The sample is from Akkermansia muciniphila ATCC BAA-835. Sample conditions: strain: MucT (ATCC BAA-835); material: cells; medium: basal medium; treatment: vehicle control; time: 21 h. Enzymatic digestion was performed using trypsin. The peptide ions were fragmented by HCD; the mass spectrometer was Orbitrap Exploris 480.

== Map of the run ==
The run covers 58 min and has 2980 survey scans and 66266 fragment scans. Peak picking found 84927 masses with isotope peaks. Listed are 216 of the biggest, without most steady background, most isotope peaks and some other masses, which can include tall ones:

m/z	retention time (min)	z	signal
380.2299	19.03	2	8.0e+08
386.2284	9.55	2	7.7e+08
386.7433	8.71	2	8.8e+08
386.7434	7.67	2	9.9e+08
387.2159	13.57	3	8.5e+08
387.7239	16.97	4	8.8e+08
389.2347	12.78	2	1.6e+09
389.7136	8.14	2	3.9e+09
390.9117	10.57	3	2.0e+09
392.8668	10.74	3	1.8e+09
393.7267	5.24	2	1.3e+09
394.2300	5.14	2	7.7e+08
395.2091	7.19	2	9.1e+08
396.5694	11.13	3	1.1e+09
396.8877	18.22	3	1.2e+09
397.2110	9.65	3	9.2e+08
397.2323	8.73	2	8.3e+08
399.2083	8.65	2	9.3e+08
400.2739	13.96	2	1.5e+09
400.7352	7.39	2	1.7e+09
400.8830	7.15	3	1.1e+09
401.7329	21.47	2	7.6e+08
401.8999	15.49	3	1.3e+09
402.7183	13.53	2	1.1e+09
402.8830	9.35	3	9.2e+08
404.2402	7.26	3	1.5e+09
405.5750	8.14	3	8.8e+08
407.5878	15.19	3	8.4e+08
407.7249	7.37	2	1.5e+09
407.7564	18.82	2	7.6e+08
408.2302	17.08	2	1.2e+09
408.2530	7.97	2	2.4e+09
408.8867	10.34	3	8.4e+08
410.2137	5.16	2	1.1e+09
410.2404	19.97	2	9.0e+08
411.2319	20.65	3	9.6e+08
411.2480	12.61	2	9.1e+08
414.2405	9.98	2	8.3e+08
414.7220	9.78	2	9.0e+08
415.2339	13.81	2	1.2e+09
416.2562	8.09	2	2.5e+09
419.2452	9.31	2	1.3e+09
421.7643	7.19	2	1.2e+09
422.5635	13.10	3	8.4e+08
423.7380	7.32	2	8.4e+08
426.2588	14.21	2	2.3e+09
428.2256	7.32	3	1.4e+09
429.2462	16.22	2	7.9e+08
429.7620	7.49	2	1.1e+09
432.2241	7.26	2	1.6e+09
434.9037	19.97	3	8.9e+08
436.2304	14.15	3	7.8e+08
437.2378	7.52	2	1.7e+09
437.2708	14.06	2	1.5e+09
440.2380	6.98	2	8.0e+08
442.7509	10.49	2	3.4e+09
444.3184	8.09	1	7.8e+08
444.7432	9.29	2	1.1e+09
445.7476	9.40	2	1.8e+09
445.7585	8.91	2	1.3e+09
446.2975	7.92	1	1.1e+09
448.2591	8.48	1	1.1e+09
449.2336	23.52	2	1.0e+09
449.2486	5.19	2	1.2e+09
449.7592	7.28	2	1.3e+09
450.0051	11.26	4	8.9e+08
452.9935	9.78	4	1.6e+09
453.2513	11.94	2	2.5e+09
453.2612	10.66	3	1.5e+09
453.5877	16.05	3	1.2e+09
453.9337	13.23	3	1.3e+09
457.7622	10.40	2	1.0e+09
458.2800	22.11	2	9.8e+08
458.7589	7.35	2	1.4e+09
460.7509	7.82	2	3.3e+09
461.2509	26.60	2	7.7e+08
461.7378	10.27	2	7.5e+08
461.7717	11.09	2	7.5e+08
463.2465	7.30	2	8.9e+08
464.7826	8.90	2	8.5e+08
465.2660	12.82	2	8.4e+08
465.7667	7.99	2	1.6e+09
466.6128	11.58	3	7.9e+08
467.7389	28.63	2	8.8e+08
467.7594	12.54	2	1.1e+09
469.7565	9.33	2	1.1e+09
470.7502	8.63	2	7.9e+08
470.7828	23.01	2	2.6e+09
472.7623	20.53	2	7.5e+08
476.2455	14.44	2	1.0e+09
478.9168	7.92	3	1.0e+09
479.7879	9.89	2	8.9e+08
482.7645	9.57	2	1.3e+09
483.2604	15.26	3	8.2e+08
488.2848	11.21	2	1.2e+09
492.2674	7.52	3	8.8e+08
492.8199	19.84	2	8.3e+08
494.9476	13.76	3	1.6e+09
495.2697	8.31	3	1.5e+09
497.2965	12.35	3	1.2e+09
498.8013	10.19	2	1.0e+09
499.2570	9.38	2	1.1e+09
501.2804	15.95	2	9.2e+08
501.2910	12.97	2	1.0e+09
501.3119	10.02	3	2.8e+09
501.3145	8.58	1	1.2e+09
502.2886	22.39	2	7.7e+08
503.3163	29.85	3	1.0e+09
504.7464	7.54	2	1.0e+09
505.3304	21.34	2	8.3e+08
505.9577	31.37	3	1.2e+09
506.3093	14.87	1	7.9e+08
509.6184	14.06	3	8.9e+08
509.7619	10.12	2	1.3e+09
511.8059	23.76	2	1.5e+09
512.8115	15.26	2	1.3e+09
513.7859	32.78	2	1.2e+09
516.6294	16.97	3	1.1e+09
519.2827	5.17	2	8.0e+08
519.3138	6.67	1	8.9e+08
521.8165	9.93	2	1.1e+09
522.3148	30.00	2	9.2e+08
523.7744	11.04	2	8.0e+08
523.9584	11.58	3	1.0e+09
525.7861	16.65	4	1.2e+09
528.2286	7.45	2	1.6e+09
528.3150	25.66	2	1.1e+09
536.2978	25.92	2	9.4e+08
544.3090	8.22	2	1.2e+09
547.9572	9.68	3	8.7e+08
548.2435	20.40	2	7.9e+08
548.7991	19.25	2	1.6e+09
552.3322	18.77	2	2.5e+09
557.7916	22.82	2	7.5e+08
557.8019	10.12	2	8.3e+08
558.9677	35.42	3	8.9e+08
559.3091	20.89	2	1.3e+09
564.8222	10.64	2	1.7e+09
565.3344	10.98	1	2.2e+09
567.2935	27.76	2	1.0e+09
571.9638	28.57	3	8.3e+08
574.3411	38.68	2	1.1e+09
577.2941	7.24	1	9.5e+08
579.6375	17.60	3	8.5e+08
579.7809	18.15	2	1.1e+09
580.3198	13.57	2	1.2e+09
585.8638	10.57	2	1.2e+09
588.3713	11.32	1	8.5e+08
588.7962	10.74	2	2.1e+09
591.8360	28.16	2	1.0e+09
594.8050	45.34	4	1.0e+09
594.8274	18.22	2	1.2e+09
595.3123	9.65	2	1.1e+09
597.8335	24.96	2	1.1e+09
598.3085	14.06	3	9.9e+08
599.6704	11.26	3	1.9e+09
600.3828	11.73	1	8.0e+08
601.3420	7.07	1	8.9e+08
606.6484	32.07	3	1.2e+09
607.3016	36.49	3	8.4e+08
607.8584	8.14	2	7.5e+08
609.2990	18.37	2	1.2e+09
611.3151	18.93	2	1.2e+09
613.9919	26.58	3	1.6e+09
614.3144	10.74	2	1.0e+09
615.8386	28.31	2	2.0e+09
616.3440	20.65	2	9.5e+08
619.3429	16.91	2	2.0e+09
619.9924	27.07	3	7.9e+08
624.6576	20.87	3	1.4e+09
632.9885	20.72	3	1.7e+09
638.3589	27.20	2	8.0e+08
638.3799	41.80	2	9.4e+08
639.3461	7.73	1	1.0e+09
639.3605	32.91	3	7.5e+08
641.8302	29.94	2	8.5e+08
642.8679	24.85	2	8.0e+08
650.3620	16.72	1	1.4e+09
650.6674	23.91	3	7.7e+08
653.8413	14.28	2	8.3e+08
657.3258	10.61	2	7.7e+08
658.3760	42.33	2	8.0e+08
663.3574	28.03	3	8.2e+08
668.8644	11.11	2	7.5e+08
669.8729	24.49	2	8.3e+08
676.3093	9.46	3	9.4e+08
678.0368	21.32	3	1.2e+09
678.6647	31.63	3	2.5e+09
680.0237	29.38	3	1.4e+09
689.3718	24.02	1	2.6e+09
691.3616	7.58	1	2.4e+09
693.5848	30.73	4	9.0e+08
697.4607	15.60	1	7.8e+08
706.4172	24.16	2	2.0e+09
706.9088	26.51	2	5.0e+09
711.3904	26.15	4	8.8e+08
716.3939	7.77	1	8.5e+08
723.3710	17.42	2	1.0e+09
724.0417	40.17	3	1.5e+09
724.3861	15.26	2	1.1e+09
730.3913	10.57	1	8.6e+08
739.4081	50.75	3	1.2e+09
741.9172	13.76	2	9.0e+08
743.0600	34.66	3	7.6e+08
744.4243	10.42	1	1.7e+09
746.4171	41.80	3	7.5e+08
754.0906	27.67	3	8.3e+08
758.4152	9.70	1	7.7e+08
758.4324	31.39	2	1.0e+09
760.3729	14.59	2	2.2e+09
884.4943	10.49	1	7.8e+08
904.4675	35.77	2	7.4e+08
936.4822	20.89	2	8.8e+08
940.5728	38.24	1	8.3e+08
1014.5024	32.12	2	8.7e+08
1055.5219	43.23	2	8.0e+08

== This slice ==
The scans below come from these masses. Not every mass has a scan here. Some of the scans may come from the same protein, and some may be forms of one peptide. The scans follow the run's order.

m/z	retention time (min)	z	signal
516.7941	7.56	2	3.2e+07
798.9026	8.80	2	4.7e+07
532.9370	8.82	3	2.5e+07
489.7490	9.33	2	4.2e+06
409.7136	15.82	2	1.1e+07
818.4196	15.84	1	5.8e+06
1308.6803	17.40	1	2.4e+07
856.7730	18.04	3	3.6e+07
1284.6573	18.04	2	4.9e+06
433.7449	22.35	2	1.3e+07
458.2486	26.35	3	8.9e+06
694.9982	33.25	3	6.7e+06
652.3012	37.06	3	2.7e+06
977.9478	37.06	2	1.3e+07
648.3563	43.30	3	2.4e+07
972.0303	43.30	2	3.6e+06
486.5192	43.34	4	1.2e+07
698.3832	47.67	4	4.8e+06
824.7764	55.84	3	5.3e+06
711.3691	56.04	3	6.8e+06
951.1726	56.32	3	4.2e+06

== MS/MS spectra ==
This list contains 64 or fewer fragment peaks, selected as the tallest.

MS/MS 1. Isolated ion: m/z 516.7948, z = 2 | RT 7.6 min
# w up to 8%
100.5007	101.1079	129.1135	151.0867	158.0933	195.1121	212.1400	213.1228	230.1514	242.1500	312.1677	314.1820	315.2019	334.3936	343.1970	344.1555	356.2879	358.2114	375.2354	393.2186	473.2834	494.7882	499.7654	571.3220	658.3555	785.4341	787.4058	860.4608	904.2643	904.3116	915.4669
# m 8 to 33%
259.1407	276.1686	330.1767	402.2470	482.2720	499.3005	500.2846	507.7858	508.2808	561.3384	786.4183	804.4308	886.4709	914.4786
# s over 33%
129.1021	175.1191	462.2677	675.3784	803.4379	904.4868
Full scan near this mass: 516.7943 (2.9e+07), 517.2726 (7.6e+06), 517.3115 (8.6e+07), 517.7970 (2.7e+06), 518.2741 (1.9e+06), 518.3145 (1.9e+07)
Assignments: [(175.1191, "y1+ +R"), (276.1686, "y2+ +T"), (375.2354, "y3+ +V"), (462.2677, "y4+ +S"), (561.3384, "y5+ +V"), (675.3784, "y6+ +N"), (803.4379, "y7+ +Q"), (904.4868, "y8+ +T"), (230.1514, "b2+ +KT"), (358.2114, "b3+ +Q"), (571.3220, "b5+ +NV"), (658.3555, "b6+ +S"), (158.0933, "y1-NH3+"), (259.1407, "y2-NH3+"), (785.4341, "y7-H2O+"), (786.4183, "y7-NH3+"), (393.2186, "y7-H2O++"), (886.4709, "y8-H2O+"), (212.1400, "b2-H2O+"), (213.1228, "b2-NH3+"), (101.1079, "a1+"), (507.7858, "p-H2O++"), (508.2808, "p-NH3++"), (344.1555, "int. TQN"), (129.1135, "Imm-R")]
Peptide: KTQNVSVTR
Certainty: near certain

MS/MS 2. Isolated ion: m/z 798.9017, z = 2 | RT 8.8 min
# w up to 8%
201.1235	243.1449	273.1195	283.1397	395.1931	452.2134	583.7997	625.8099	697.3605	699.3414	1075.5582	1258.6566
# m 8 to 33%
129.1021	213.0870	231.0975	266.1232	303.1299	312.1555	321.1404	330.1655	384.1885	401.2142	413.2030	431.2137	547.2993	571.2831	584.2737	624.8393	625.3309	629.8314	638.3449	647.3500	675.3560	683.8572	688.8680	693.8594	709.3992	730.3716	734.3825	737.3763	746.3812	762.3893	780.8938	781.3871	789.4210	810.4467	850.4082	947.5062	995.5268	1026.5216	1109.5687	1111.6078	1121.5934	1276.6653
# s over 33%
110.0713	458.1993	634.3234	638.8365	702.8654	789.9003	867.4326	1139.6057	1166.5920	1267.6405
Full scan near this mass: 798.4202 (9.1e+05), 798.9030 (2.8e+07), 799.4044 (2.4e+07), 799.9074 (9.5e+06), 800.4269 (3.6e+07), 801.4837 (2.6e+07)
Assignments: [(321.1404, "y3+ +QSS"), (458.1993, "y4+ +H"), (571.2831, "y5+ +I"), (699.3414, "y6+ +Q"), (867.4326, "y8+ +PA"), (995.5268, "y9+ +K"), (1109.5687, "y10+ +N"), (1166.5920, "y11+ +G"), (583.7997, "y11++"), (1267.6405, "y12+ +T"), (634.3234, "y12++"), (683.8572, "y13++ +V"), (734.3825, "y14++ +T"), (231.0975, "b2+ +ET"), (330.1655, "b3+ +V"), (431.2137, "b4+ +T"), (730.3716, "b7+ +GNK"), (1026.5216, "b10+ +PAQ"), (1139.6057, "b11+ +I"), (1276.6653, "b12+ +H"), (638.8365, "b12++"), (702.8654, "b13++ +Q"), (746.3812, "b14++ +S"), (303.1299, "y3-H2O+"), (850.4082, "y8-NH3+"), (625.8099, "y12-NH3++"), (213.0870, "b2-H2O+"), (312.1555, "b3-H2O+"), (413.2030, "b4-H2O+"), (1121.5934, "b11-H2O+"), (1258.6566, "b12-H2O+"), (629.8314, "b12-H2O++"), (693.8594, "b13-H2O++"), (737.3763, "b14-H2O++"), (1111.6078, "a11+"), (789.9003, "p-H2O++"), (201.1235, "int. TV"), (243.1449, "int. NK"), (266.1232, "int. HQ"), (273.1195, "int. TGN"), (401.2142, "int. TGNK"), (547.2993, "int. PAQIH"), (675.3560, "int. PAQIHQ"), (110.0713, "Imm-H")]
Peptide: ETVTGNKPAQIHQSS
Certainty: near certain

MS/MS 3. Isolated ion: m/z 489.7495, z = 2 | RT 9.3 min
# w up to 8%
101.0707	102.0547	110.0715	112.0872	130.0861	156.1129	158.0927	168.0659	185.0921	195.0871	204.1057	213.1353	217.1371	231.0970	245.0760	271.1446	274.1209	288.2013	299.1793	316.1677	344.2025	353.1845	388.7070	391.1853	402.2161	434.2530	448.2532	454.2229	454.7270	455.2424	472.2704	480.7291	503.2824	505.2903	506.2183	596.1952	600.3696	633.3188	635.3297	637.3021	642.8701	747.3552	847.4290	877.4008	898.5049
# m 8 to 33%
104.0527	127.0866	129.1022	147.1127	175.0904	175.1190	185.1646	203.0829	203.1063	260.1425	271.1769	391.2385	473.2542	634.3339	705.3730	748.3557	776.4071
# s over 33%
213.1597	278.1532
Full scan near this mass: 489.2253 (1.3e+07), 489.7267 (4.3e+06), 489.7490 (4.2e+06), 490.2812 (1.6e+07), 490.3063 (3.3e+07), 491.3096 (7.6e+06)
Assignments: [(175.1190, "y1+ +R"), (434.2530, "y3+ +MK"), (505.2903, "y4+ +A"), (634.3339, "y5+ +E"), (705.3730, "y6+ +A"), (353.1845, "y6++"), (776.4071, "y7+ +A"), (388.7070, "y7++"), (454.2229, "y8++ +M"), (203.0829, "b2+ +AM"), (274.1209, "b3+ +A"), (158.0927, "y1-NH3+"), (175.0904, "a2+"), (102.0547, "Imm-E"), (104.0527, "Imm-M"), (112.0872, "Imm-R-NH3")]
Peptide: AMAAEAMKR
Certainty: near certain

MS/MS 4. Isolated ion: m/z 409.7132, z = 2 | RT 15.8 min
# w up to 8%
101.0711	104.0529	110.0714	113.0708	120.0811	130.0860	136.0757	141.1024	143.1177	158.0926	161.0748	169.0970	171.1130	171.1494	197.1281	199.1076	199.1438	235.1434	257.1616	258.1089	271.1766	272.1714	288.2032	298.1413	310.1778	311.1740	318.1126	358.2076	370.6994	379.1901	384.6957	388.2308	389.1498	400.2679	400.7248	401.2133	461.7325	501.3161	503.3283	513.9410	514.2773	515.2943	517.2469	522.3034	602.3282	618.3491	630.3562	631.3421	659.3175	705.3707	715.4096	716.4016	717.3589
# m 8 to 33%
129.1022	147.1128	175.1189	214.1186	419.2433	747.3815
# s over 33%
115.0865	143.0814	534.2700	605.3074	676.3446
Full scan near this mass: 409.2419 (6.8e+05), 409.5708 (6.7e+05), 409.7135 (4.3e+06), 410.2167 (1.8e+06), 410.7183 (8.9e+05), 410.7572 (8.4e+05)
Assignments: [(175.1189, "y1+ +R"), (288.2032, "y2+ +L"), (419.2433, "y3+ +M"), (534.2700, "y4+ +D"), (605.3074, "y5+ +A"), (676.3446, "y6+ +A"), (747.3815, "y7+ +A"), (143.0814, "b2+ +AA"), (214.1186, "b3+ +A"), (158.0926, "y1-NH3+"), (271.1766, "y2-NH3+"), (517.2469, "y4-NH3+"), (659.3175, "y6-NH3+"), (115.0865, "a2+"), (258.1089, "int. AAD"), (318.1126, "int. ADM"), (389.1498, "int. AADM"), (104.0529, "Imm-M")]
Peptide: AAAADMLR
Certainty: near certain

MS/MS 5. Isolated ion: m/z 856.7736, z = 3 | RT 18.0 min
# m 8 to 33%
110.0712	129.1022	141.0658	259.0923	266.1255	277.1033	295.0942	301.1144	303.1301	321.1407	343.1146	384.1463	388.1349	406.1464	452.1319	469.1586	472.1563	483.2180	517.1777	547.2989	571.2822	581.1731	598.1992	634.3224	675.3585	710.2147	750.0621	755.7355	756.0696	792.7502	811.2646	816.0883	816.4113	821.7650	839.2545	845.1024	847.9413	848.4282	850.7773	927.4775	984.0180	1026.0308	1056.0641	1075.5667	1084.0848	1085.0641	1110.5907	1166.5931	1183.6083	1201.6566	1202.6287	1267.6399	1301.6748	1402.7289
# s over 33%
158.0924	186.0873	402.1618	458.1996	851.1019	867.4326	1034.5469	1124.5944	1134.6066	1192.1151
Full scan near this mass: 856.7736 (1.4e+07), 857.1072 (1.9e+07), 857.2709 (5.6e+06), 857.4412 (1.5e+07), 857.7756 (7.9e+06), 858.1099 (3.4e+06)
Compared with scan 2, the neutral mass is about 971.51 Da heavier. The peaks in common include scan 2's y3+, y4+, y5+, y8+, y11+, y12+ and y12++. Shifted by that mass, divided by the ion's charge: that scan's b3+ to 1301.6748 (b12+ here), b4+ to 1402.7289 (b13+ here), b12++ to 1124.5944 (b21++ here).
Assignments: [(321.1407, "y3+ +QSS"), (458.1996, "y4+ +H"), (571.2822, "y5+ +I"), (867.4326, "y8+ +PAQ"), (1166.5931, "y11+ +GNK"), (1267.6399, "y12+ +T"), (634.3224, "y12++"), (927.4775, "y17++"), (984.0180, "y18++ +I"), (1034.5469, "y19++ +T"), (1084.0848, "y20++ +V"), (1134.6066, "y21++ +T"), (1192.1151, "y22++ +D"), (186.0873, "b2+ +NA"), (301.1144, "b3+ +D"), (402.1618, "b4+ +T"), (816.4113, "b8+"), (1301.6748, "b12+"), (1402.7289, "b13+ +T"), (1056.0641, "b20++"), (1124.5944, "b21++ +H"), (303.1301, "y3-H2O+"), (1026.0308, "y19-NH3++"), (1075.5667, "y20-NH3++"), (1183.6083, "y22-NH3++"), (483.2180, "b5-H2O+"), (158.0924, "a2+"), (850.7773, "p-H2O+++"), (851.1019, "p-NH3+++"), (266.1255, "int. HQ"), (547.2989, "int. PAQIH"), (675.3585, "int. PAQIHQ"), (110.0712, "Imm-H")]
Peptide: NADTVTITRETVTGNKPAQIHQSS
Certainty: near certain

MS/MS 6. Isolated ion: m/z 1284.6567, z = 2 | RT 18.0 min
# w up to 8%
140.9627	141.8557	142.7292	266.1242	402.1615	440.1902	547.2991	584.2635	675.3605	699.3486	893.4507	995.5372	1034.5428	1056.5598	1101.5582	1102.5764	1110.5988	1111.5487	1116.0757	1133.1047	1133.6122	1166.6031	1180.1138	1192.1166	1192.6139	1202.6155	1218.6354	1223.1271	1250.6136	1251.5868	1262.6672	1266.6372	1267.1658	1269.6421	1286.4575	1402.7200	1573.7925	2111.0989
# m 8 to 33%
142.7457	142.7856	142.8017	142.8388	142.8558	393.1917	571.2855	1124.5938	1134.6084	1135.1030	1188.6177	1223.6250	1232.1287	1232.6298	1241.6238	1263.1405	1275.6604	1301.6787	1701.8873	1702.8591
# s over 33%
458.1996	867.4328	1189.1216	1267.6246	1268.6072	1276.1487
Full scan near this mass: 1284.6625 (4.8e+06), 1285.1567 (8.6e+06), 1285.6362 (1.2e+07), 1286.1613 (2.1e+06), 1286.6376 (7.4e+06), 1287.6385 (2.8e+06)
Same neutral mass as scan 5, in a different charge state and at about the same time. Shared peaks include that scan's y4+, y5+, y8+, y11+, y12+, y19++, y21++ and y22++.
Assignments: [(458.1996, "y4+"), (571.2855, "y5+ +I"), (699.3486, "y6+ +Q"), (867.4328, "y8+ +PA"), (995.5372, "y9+ +K"), (1166.6031, "y11+ +GN"), (1267.6246, "y12+ +T"), (1034.5428, "y19++"), (1134.6084, "y21++ +TV"), (1192.1166, "y22++ +D"), (402.1615, "b4+"), (1101.5582, "b10+"), (1202.6155, "b11+ +T"), (1301.6787, "b12+ +V"), (1402.7200, "b13+ +T"), (1573.7925, "b15+ +GN"), (1701.8873, "b16+ +K"), (2111.0989, "b20+"), (1124.5938, "b21++ +H"), (1188.6177, "b22++ +Q"), (1232.1287, "b23++ +S"), (440.1902, "y4-H2O+"), (1250.6136, "y12-NH3+"), (1218.6354, "y23-H2O++"), (584.2635, "b6-H2O+"), (1116.0757, "b21-NH3++"), (1180.1138, "b22-NH3++"), (1223.1271, "b23-H2O++"), (1223.6250, "b23-NH3++"), (1275.6604, "p-H2O++"), (1276.1487, "p-NH3++"), (266.1242, "int. HQ"), (547.2991, "int. PAQIH"), (675.3605, "int. PAQIHQ"), (1135.1030, "y21++ M+1"), (1189.1216, "b22++ M+1"), (1192.6139, "y22++ M+1"), (1232.6298, "b23++ M+1")]
Peptide: NADTVTITRETVTGNKPAQIHQSS
Certainty: near certain

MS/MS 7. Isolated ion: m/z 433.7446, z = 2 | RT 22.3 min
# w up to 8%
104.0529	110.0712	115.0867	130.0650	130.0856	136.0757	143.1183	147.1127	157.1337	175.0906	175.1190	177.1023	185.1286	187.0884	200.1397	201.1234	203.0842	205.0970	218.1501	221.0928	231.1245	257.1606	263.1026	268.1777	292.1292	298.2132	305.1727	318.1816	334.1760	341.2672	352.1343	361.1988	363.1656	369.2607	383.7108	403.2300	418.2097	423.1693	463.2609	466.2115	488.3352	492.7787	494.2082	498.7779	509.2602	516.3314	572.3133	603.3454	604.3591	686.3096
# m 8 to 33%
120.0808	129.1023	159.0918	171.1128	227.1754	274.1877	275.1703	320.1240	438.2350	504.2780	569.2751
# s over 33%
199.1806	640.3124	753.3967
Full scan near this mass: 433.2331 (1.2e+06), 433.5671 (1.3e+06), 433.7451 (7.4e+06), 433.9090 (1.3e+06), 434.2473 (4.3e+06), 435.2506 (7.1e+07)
Assignments: [(147.1127, "y1+ +K"), (218.1501, "y2+ +A"), (275.1703, "y3+ +G"), (438.2350, "y4+ +Y"), (569.2751, "y5+ +M"), (640.3124, "y6+ +A"), (753.3967, "y7+ +L"), (227.1754, "b2+ +LL"), (298.2132, "b3+ +A"), (129.1023, "y1-H2O+"), (130.0856, "y1-NH3+"), (200.1397, "y2-H2O+"), (201.1234, "y2-NH3+"), (257.1606, "y3-H2O+"), (199.1806, "a2+"), (157.1337, "int. LA-CO"), (175.0906, "int. AM-CO"), (185.1286, "int. LA"), (203.0842, "int. AM"), (221.0928, "int. YG"), (292.1292, "int. YGA"), (352.1343, "int. MYG"), (423.1693, "int. AMYG"), (104.0529, "Imm-M"), (136.0757, "Imm-Y")]
Peptide: LLAMYGAK
Certainty: near certain
Probably co-isolated: GKHWWVTEVR (3+), giving y1+ 175.1190, y2+ 274.1877, y3+ 403.2300, y4+ 504.2780, b4+ 509.2602, y5+ 603.3454

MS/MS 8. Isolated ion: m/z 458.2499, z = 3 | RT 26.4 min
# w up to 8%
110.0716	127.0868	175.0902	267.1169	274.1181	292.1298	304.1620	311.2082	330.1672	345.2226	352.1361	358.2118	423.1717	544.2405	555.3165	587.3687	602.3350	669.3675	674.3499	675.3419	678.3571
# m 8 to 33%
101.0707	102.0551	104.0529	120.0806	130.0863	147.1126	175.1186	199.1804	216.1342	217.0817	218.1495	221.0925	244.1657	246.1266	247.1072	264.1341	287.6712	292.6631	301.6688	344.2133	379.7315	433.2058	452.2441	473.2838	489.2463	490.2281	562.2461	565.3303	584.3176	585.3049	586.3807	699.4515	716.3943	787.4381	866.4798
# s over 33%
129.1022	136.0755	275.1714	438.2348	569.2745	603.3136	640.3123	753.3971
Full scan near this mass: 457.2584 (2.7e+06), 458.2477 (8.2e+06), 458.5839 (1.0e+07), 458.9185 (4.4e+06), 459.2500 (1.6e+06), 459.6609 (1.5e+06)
Relative to scan 7, the neutral mass is about 506.25 Da heavier. The peaks in common include that scan's y1+, y2+, y3+, y4+, y5+, y6+ and y7+.
Assignments: [(147.1126, "y1+ +K"), (218.1495, "y2+ +A"), (275.1714, "y3+ +G"), (438.2348, "y4+ +Y"), (569.2745, "y5+ +M"), (640.3123, "y6+ +A"), (753.3971, "y7+ +L"), (866.4798, "y8+ +L"), (292.1298, "b2+ +QY"), (129.1022, "y1-H2O+"), (130.0863, "y1-NH3+"), (274.1181, "b2-H2O+"), (489.2463, "b4-H2O+"), (490.2281, "b4-NH3+"), (602.3350, "b5-H2O+"), (603.3136, "b5-NH3+"), (301.6688, "b5-H2O++"), (716.3943, "b6-NH3+"), (358.2118, "b6-H2O++"), (787.4381, "b7-NH3+"), (101.0707, "a1+"), (264.1341, "a2+"), (452.2441, "p-H2O+++"), (216.1342, "int. SK"), (221.0925, "int. YG"), (423.1717, "int. AMYG"), (104.0529, "Imm-M"), (136.0755, "Imm-Y")]
Peptide: QYSKLLAMYGAK
Certainty: near certain

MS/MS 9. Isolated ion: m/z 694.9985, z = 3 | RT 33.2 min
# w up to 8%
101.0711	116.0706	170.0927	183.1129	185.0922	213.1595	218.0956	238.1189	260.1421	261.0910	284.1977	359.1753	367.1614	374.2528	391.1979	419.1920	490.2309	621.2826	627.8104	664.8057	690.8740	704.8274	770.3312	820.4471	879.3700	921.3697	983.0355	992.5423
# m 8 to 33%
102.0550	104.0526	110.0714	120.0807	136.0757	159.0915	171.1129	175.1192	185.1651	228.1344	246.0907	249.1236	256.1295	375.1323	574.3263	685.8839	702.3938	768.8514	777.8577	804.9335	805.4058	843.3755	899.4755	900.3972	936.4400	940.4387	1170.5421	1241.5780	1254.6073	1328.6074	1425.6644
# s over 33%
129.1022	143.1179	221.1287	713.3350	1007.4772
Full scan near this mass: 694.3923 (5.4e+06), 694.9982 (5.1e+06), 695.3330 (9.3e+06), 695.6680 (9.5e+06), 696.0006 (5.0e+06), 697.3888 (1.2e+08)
Assignments: [(374.2528, "y3+ +ARK"), (574.3263, "y5+ +AE"), (702.3938, "y6+ +Q"), (805.4058, "y7+ +C"), (936.4400, "y8+ +M"), (1007.4772, "y9+ +A"), (1170.5421, "y10+ +Y"), (1241.5780, "y11+ +A"), (1328.6074, "y12+ +S"), (664.8057, "y12++"), (1425.6644, "y13+ +P"), (713.3350, "y13++"), (777.8577, "y14++ +E"), (843.3755, "y15++ +M"), (900.3972, "y16++ +N"), (171.1129, "b2+ +GI"), (284.1977, "b3+ +L"), (129.1022, "y1-H2O+"), (704.8274, "y13-NH3++"), (768.8514, "y14-H2O++"), (143.1179, "a2+"), (185.0922, "int. PS"), (218.0956, "int. NM-CO"), (228.1344, "int. LN"), (238.1189, "int. PSA-H2O"), (246.0907, "int. NM"), (256.1295, "int. PSA"), (261.0910, "int. ME"), (359.1753, "int. LNM"), (375.1323, "int. NME"), (419.1920, "int. PSAY"), (490.2309, "int. PSAYA"), (101.0711, "Imm-Q"), (102.0550, "Imm-E"), (104.0526, "Imm-M"), (136.0757, "Imm-Y")]
Peptide: GILNMEPSAYAMCQAEARK
Certainty: near certain

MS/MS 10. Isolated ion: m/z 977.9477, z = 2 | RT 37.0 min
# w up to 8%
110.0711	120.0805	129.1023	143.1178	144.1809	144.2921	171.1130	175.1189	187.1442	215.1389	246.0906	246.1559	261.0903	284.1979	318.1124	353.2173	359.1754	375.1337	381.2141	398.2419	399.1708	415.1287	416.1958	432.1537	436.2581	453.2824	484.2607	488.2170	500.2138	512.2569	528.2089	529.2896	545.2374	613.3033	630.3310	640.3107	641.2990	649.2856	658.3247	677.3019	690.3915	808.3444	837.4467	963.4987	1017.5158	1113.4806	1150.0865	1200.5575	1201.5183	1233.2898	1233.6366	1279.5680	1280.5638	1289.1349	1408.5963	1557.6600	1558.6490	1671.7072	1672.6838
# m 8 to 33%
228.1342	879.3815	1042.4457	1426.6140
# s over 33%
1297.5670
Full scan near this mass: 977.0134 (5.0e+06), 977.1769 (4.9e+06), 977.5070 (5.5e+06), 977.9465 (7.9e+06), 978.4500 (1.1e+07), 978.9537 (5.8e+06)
Against scan 9, this peptide measures about 128.09 Da lighter. Recurring here: scan 9's b2+ and b3+. Shifted by that mass: scan 9's y3+ to 246.1559 (y2+ here), y7+ to 677.3019 (y6+ here), y8+ to 808.3444 (y7+ here), y9+ to 879.3815 (y8+ here), y10+ to 1042.4457 (y9+ here).
Assignments: [(175.1189, "y1+ +R"), (246.1559, "y2+ +A"), (677.3019, "y6+"), (808.3444, "y7+ +M"), (879.3815, "y8+ +A"), (1042.4457, "y9+ +Y"), (1113.4806, "y10+ +A"), (1297.5670, "y12+ +PS"), (649.2856, "y12++"), (1426.6140, "y13+ +E"), (1557.6600, "y14+ +M"), (1671.7072, "y15+ +N"), (171.1130, "b2+ +GI"), (284.1979, "b3+ +L"), (398.2419, "b4+ +N"), (658.3247, "b6+ +ME"), (1279.5680, "y12-H2O+"), (1408.5963, "y13-H2O+"), (381.2141, "b4-NH3+"), (512.2569, "b5-NH3+"), (640.3107, "b6-H2O+"), (641.2990, "b6-NH3+"), (143.1178, "a2+"), (630.3310, "a6+"), (228.1342, "int. LN"), (246.0906, "int. NM"), (261.0903, "int. ME"), (359.1754, "int. LNM"), (375.1337, "int. NME"), (432.1537, "int. CQAE"), (488.2170, "int. LNME"), (1280.5638, "y12-H2O+ M+1")]
Peptide: GILNMEPSAYAMCQAEAR
Certainty: near certain

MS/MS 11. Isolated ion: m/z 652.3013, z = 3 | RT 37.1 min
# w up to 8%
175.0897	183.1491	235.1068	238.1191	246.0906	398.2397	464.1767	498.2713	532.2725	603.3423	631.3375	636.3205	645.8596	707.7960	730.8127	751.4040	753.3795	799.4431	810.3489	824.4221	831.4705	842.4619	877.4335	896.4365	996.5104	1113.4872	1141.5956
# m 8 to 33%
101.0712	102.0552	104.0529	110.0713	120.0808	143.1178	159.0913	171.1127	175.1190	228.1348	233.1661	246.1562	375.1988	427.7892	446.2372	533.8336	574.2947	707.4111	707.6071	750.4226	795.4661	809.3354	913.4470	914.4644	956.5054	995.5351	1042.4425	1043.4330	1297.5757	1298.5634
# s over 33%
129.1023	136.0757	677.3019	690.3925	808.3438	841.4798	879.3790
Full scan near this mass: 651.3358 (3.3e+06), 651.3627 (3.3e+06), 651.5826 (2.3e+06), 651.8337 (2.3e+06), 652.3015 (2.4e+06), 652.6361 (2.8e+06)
The same neutral mass as scan 10, at another charge and at about the same time. Shared peaks include that scan's y1+, y2+, y6+, y7+, y8+, y9+, y10+ and y12+.
Assignments: [(175.1190, "y1+ +R"), (246.1562, "y2+ +A"), (375.1988, "y3+ +E"), (446.2372, "y4+ +A"), (574.2947, "y5+ +Q"), (677.3019, "y6+ +C"), (808.3438, "y7+ +M"), (879.3790, "y8+ +A"), (1042.4425, "y9+ +Y"), (1113.4872, "y10+ +A"), (1297.5757, "y12+ +PS"), (171.1127, "b2+ +GI"), (398.2397, "b4+ +LN"), (913.4470, "b9+"), (143.1178, "a2+"), (228.1348, "int. LN"), (235.1068, "int. AY"), (246.0906, "int. NM"), (101.0712, "Imm-Q"), (102.0552, "Imm-E"), (104.0529, "Imm-M"), (136.0757, "Imm-Y")]
Peptide: GILNMEPSAYAMCQAEAR
Certainty: near certain

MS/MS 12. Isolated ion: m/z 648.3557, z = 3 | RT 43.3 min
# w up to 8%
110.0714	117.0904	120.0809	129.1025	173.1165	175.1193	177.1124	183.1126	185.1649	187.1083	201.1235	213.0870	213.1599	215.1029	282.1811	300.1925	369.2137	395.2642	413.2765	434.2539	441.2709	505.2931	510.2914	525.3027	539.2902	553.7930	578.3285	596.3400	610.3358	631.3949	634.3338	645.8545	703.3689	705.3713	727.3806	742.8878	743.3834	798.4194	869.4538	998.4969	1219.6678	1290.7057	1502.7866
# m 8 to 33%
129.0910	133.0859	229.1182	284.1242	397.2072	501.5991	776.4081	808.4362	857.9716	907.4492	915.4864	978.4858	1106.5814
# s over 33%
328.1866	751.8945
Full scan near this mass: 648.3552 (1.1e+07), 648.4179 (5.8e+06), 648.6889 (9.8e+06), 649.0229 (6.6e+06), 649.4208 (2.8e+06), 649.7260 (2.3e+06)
Compared with scan 3, this peptide measures about 964.56 Da heavier. Recurring here: that scan's y1+, y3+, y4+, y5+, y6+ and y7+.
Assignments: [(175.1193, "y1+ +R"), (434.2539, "y3+ +MK"), (505.2931, "y4+ +A"), (634.3338, "y5+ +E"), (705.3713, "y6+ +A"), (776.4081, "y7+ +A"), (907.4492, "y8+ +M"), (978.4858, "y9+ +A"), (1106.5814, "y10+ +K"), (553.7930, "y10++"), (1219.6678, "y11+ +L"), (610.3358, "y11++"), (1290.7057, "y12+ +A"), (645.8545, "y12++"), (703.3689, "y13++ +D"), (1502.7866, "y14+ +P"), (751.8945, "y14++"), (808.4362, "y15++ +L"), (539.2902, "y15+++"), (857.9716, "y16++ +V"), (915.4864, "y17++ +D"), (229.1182, "b2+ +LD"), (328.1866, "b3+ +V"), (441.2709, "b4+ +L"), (742.8878, "y14-H2O++"), (743.3834, "y14-NH3++"), (510.2914, "b10-NH3++"), (201.1235, "a2+"), (300.1925, "a3+"), (413.2765, "a4+"), (185.1649, "int. VL-CO"), (187.1083, "int. DV-CO"), (213.0870, "int. PD"), (213.1599, "int. VL"), (215.1029, "int. DV"), (284.1242, "int. PDA"), (397.2072, "int. LPDA"), (525.3027, "int. PDALK"), (596.3400, "int. PDALKA")]
Peptide: LDVLPDALKAMAAEAMKR
Certainty: near certain

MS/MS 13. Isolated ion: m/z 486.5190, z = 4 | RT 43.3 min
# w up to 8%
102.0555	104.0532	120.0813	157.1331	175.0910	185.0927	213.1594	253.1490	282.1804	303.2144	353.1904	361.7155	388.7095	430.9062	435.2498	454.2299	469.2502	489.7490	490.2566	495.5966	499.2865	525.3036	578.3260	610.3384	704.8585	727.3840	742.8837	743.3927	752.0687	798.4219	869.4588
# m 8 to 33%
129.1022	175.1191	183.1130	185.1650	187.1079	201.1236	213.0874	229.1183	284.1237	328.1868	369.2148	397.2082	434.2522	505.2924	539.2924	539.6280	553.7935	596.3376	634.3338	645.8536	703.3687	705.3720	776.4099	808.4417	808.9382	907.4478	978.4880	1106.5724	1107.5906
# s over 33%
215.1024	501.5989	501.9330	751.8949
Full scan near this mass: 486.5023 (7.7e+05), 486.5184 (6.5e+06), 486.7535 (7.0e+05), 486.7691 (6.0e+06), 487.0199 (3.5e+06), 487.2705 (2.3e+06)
Same neutral mass as scan 12, in a different charge state and at about the same time. Recurring here: scan 12's y10+, y10++, y11++, y12++, y13++, y14++, y15++ and y15+++.
Assignments: [(175.1191, "y1+ +R"), (303.2144, "y2+ +K"), (434.2522, "y3+ +M"), (505.2924, "y4+ +A"), (253.1490, "y4++"), (634.3338, "y5+ +E"), (705.3720, "y6+ +A"), (353.1904, "y6++"), (776.4099, "y7+ +A"), (388.7095, "y7++"), (907.4478, "y8+ +M"), (454.2299, "y8++"), (978.4880, "y9+ +A"), (489.7490, "y9++"), (1106.5724, "y10+ +K"), (553.7935, "y10++"), (610.3384, "y11++ +L"), (645.8536, "y12++ +A"), (430.9062, "y12+++"), (703.3687, "y13++ +D"), (469.2502, "y13+++"), (751.8949, "y14++ +P"), (501.5989, "y14+++"), (808.4417, "y15++ +L"), (539.2924, "y15+++"), (229.1183, "b2+ +LD"), (328.1868, "b3+ +V"), (742.8837, "y14-H2O++"), (201.1236, "a2+"), (185.0927, "int. PD-CO"), (185.1650, "int. VL-CO"), (187.1079, "int. DV-CO"), (213.0874, "int. PD"), (213.1594, "int. VL"), (215.1024, "int. DV"), (284.1237, "int. PDA"), (397.2082, "int. LPDA"), (525.3036, "int. PDALK"), (596.3376, "int. PDALKA"), (102.0555, "Imm-E"), (104.0532, "Imm-M"), (501.9330, "y14+++ M+1"), (539.6280, "y15+++ M+1"), (808.9382, "y15++ M+1")]
Peptide: LDVLPDALKAMAAEAMKR
Certainty: near certain

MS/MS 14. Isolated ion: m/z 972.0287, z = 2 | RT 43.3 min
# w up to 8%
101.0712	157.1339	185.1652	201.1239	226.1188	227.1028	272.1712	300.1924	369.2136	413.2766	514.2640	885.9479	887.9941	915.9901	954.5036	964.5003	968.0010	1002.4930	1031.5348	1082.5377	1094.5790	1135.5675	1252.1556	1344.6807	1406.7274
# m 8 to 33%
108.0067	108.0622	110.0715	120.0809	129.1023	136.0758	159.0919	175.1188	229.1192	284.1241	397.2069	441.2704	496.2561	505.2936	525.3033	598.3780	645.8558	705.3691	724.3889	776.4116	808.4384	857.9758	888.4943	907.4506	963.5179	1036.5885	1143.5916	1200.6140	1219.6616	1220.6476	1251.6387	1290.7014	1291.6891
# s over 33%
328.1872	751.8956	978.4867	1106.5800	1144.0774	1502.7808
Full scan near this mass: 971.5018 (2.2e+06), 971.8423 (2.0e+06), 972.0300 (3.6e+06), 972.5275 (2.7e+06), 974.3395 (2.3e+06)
Same neutral mass as scan 12, in a different charge state and at about the same time. Shared peaks include scan 12's y10+, y11+, y12+, y12++, y14+, y14++, y15++ and y16++.
Assignments: [(175.1188, "y1+ +R"), (505.2936, "y4+ +AMK"), (705.3691, "y6+ +AE"), (776.4116, "y7+ +A"), (907.4506, "y8+ +M"), (978.4867, "y9+ +A"), (1106.5800, "y10+ +K"), (1219.6616, "y11+ +L"), (1290.7014, "y12+ +A"), (645.8558, "y12++"), (1502.7808, "y14+ +PD"), (751.8956, "y14++"), (808.4384, "y15++ +L"), (857.9758, "y16++ +V"), (229.1192, "b2+ +LD"), (328.1872, "b3+ +V"), (441.2704, "b4+ +L"), (724.3889, "b7+ +PDA"), (201.1239, "a2+"), (300.1924, "a3+"), (413.2766, "a4+"), (963.5179, "p-NH3++"), (284.1241, "int. PDA"), (397.2069, "int. LPDA"), (525.3033, "int. PDALK")]
Peptide: LDVLPDALKAMAAEAMKR
Certainty: near certain

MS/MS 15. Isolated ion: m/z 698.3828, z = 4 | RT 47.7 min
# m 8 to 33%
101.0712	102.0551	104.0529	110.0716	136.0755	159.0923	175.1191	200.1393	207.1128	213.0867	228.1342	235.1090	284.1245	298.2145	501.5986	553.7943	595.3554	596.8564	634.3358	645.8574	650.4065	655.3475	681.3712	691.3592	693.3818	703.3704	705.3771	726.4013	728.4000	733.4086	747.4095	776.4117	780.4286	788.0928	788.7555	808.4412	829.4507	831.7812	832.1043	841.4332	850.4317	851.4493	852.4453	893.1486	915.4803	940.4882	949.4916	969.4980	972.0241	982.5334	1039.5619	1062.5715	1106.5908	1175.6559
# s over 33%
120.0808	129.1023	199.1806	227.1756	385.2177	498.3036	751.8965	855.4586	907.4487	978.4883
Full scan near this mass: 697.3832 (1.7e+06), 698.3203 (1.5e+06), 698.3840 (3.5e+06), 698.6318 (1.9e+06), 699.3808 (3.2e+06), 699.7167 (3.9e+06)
Compared with scan 13, this peptide measures about 847.46 Da heavier. The peaks in common include scan 13's y9+, y10+, y10++, y12++, y13++, y14++, y14+++ and y15++. Moved by the same mass: scan 13's b3+ to 1175.6559 (b11+ here).
Assignments: [(175.1191, "y1+ +R"), (634.3358, "y5+"), (705.3771, "y6+ +A"), (776.4117, "y7+ +A"), (907.4487, "y8+ +M"), (978.4883, "y9+ +A"), (1106.5908, "y10+ +K"), (553.7943, "y10++"), (645.8574, "y12++ +AL"), (703.3704, "y13++ +D"), (751.8965, "y14++ +P"), (501.5986, "y14+++"), (808.4412, "y15++ +L"), (915.4803, "y17++ +DV"), (972.0241, "y18++ +L"), (788.0928, "y22+++"), (831.7812, "y23+++ +M"), (855.4586, "y24+++ +A"), (893.1486, "y25+++ +L"), (227.1756, "b2+ +LL"), (298.2145, "b3+ +A"), (1175.6559, "b11+"), (199.1806, "a2+"), (200.1393, "int. AK"), (213.0867, "int. PD"), (284.1245, "int. PDA"), (102.0551, "Imm-E"), (104.0529, "Imm-M"), (136.0755, "Imm-Y")]
Peptide: LLAMYGAKLDVLPDALKAMAAEAMKR
Certainty: near certain

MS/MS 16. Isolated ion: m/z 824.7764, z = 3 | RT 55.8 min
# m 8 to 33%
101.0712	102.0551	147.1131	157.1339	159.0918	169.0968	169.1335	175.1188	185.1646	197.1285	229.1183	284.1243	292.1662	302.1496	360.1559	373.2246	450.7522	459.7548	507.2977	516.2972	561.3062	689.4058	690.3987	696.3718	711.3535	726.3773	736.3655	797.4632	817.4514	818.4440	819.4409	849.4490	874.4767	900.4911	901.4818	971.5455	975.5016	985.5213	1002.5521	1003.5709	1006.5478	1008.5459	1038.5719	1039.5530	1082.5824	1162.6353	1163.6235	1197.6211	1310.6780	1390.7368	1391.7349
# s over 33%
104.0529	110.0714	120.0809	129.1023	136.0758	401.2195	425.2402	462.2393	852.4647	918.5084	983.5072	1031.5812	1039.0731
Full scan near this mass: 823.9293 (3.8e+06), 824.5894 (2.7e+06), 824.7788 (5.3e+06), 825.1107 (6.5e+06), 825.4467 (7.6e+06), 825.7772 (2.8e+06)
Assignments: [(147.1131, "y1+ +K"), (462.2393, "y4+ +PSM"), (561.3062, "y5+ +V"), (689.4058, "y6+ +K"), (852.4647, "y7+ +Y"), (983.5072, "y8+ +M"), (1082.5824, "y9+ +V"), (1197.6211, "y10+ +D"), (1310.6780, "y11+ +L"), (817.4514, "b7+"), (918.5084, "b8+ +T"), (459.7548, "b8++"), (1031.5812, "b9+ +L"), (516.2972, "b9++"), (1162.6353, "b10+ +M"), (1390.7368, "b12+ +LD"), (1163.6235, "b20++"), (129.1023, "y1-H2O+"), (819.4409, "y14-H2O++"), (900.4911, "b8-H2O+"), (901.4818, "b8-NH3+"), (450.7522, "b8-H2O++"), (507.2977, "b9-H2O++"), (157.1339, "a2+"), (169.1335, "int. VP-CO"), (197.1285, "int. VP"), (229.1183, "int. LD"), (292.1662, "int. YK"), (102.0551, "Imm-E"), (104.0529, "Imm-M"), (120.0809, "Imm-F"), (136.0758, "Imm-Y"), (1391.7349, "b12+ M+1")]
Peptide: ALRSIFETLMLDVMYKVPSMK
Certainty: near certain

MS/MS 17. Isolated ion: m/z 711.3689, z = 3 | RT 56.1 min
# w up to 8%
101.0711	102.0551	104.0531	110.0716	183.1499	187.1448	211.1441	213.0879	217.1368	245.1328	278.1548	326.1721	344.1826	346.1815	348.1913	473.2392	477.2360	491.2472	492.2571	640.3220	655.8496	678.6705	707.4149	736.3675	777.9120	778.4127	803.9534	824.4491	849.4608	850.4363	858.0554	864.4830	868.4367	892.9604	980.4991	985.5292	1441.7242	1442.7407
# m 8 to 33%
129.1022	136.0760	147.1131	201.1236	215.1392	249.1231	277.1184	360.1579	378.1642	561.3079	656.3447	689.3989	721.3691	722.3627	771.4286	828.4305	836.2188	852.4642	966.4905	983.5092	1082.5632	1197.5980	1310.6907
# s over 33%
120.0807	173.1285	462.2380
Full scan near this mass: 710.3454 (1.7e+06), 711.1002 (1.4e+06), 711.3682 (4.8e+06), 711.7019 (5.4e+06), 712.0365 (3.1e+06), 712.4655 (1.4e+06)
Relative to scan 16, this peptide measures about 340.22 Da lighter. Shared peaks include scan 16's y4+, y5+, y6+, y7+, y8+, y9+, y10+ and y11+. Moved by the same mass: that scan's b7+ to 477.2360 (b4+ here).
Assignments: [(147.1131, "y1+ +K"), (278.1548, "y2+ +M"), (462.2380, "y4+ +PS"), (561.3079, "y5+ +V"), (689.3989, "y6+ +K"), (852.4642, "y7+ +Y"), (983.5092, "y8+ +M"), (492.2571, "y8++"), (1082.5632, "y9+ +V"), (1197.5980, "y10+ +D"), (1310.6907, "y11+ +L"), (655.8496, "y11++"), (1441.7242, "y12+ +M"), (721.3691, "y12++"), (777.9120, "y13++ +L"), (828.4305, "y14++ +T"), (892.9604, "y15++ +E"), (966.4905, "y16++ +F"), (201.1236, "b2+ +SI"), (348.1913, "b3+ +F"), (477.2360, "b4+ +E"), (129.1022, "y1-H2O+"), (173.1285, "a2+"), (187.1448, "int. TL-CO"), (215.1392, "int. TL"), (217.1368, "int. LM-CO"), (245.1328, "int. LM"), (249.1231, "int. FE-CO"), (277.1184, "int. FE"), (326.1721, "int. ETL-H2O"), (344.1826, "int. ETL"), (346.1815, "int. TLM"), (360.1579, "int. MLD"), (378.1642, "int. FET"), (491.2472, "int. IFET"), (102.0551, "Imm-E"), (104.0531, "Imm-M"), (120.0807, "Imm-F"), (136.0760, "Imm-Y"), (778.4127, "y13++ M+1")]
Peptide: SIFETLMLDVMYKVPSMK
Certainty: near certain

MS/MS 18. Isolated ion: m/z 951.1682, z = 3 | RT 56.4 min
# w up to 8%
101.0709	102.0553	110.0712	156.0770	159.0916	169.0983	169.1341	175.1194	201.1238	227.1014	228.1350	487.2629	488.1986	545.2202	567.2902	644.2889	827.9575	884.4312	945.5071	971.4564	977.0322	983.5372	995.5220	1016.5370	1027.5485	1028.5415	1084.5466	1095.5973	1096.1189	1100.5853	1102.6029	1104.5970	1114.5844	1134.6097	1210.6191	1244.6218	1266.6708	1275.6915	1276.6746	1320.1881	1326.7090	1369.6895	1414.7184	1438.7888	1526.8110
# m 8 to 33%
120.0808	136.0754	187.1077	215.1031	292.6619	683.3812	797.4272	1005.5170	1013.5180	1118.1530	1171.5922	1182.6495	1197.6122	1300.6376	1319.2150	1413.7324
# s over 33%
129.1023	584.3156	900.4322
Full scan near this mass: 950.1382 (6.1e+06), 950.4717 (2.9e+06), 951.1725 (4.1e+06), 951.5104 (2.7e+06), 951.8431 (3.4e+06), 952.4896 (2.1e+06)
Assignments: [(175.1194, "y1+ +R"), (487.2629, "y5+"), (584.3156, "y6+ +P"), (292.6619, "y6++"), (683.3812, "y7+ +V"), (797.4272, "y8+ +N"), (900.4322, "y9+ +C"), (1013.5180, "y10+ +I"), (1114.5844, "y11+ +T"), (1171.5922, "y12+ +G"), (1300.6376, "y13+ +E"), (1413.7324, "y14+ +I"), (1526.8110, "y15+ +I"), (827.9575, "y16++ +K"), (1104.5970, "y21++"), (1182.6495, "y23++ +GV"), (1275.6915, "y25++ +GE"), (1319.2150, "y26++ +S"), (215.1031, "b2+ +DV"), (488.1986, "b5+ +SGE"), (545.2202, "b6+ +G"), (644.2889, "b7+ +V"), (971.4564, "b10+ +QQA"), (1084.5466, "b11+ +L"), (1197.6122, "b12+ +L"), (1438.7888, "b14+ +KI"), (1134.6097, "b22++"), (567.2902, "y6-NH3+"), (995.5220, "y10-H2O+"), (1095.5973, "y21-H2O++"), (1096.1189, "y21-NH3++"), (1266.6708, "y25-H2O++"), (187.1077, "a2+"), (945.5071, "p-NH3+++"), (228.1350, "int. VQ"), (101.0709, "Imm-Q"), (102.0553, "Imm-E")]
Peptide: DVSGEGVQQALLKIIEGTICNVPPTGGR
Certainty: near certain

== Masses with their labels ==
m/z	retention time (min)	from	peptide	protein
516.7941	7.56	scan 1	KTQNVSVTR	clpX
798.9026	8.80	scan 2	ETVTGNKPAQIHQSS	clpX
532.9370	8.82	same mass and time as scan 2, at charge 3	ETVTGNKPAQIHQSS	clpX
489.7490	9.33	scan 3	AMAAEAMKR	clpX
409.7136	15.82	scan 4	AAAADMLR	clpX
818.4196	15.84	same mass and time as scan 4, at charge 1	AAAADMLR	clpX
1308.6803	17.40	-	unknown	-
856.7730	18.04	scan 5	NADTVTITRETVTGNKPAQIHQSS	clpX
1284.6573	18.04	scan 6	NADTVTITRETVTGNKPAQIHQSS	clpX
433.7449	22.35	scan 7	LLAMYGAK	clpX
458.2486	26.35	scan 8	QYSKLLAMYGAK	clpX
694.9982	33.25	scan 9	GILNMEPSAYAMCQAEARK	clpX
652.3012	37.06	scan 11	GILNMEPSAYAMCQAEAR	clpX
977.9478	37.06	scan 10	GILNMEPSAYAMCQAEAR	clpX
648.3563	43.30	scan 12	LDVLPDALKAMAAEAMKR	clpX
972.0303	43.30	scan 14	LDVLPDALKAMAAEAMKR	clpX
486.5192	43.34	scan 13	LDVLPDALKAMAAEAMKR	clpX
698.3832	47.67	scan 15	LLAMYGAKLDVLPDALKAMAAEAMKR	clpX
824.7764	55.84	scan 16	ALRSIFETLMLDVMYKVPSMK	clpX
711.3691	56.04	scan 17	SIFETLMLDVMYKVPSMK	clpX
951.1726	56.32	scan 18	DVSGEGVQQALLKIIEGTICNVPPTGGR	clpX

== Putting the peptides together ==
- Scans 1, 2, 3, 4, 5, 6, 7, 8, 9, 10, 11, 12, 13, 14, 15, 16, 17 and 18: 14 peptides of ATP-dependent Clp protease ATP-binding subunit ClpX (clpX, B2UQZ1). These scans cover residues 60-86, 233-269, 377-406 and 412-456 of its 456 residues.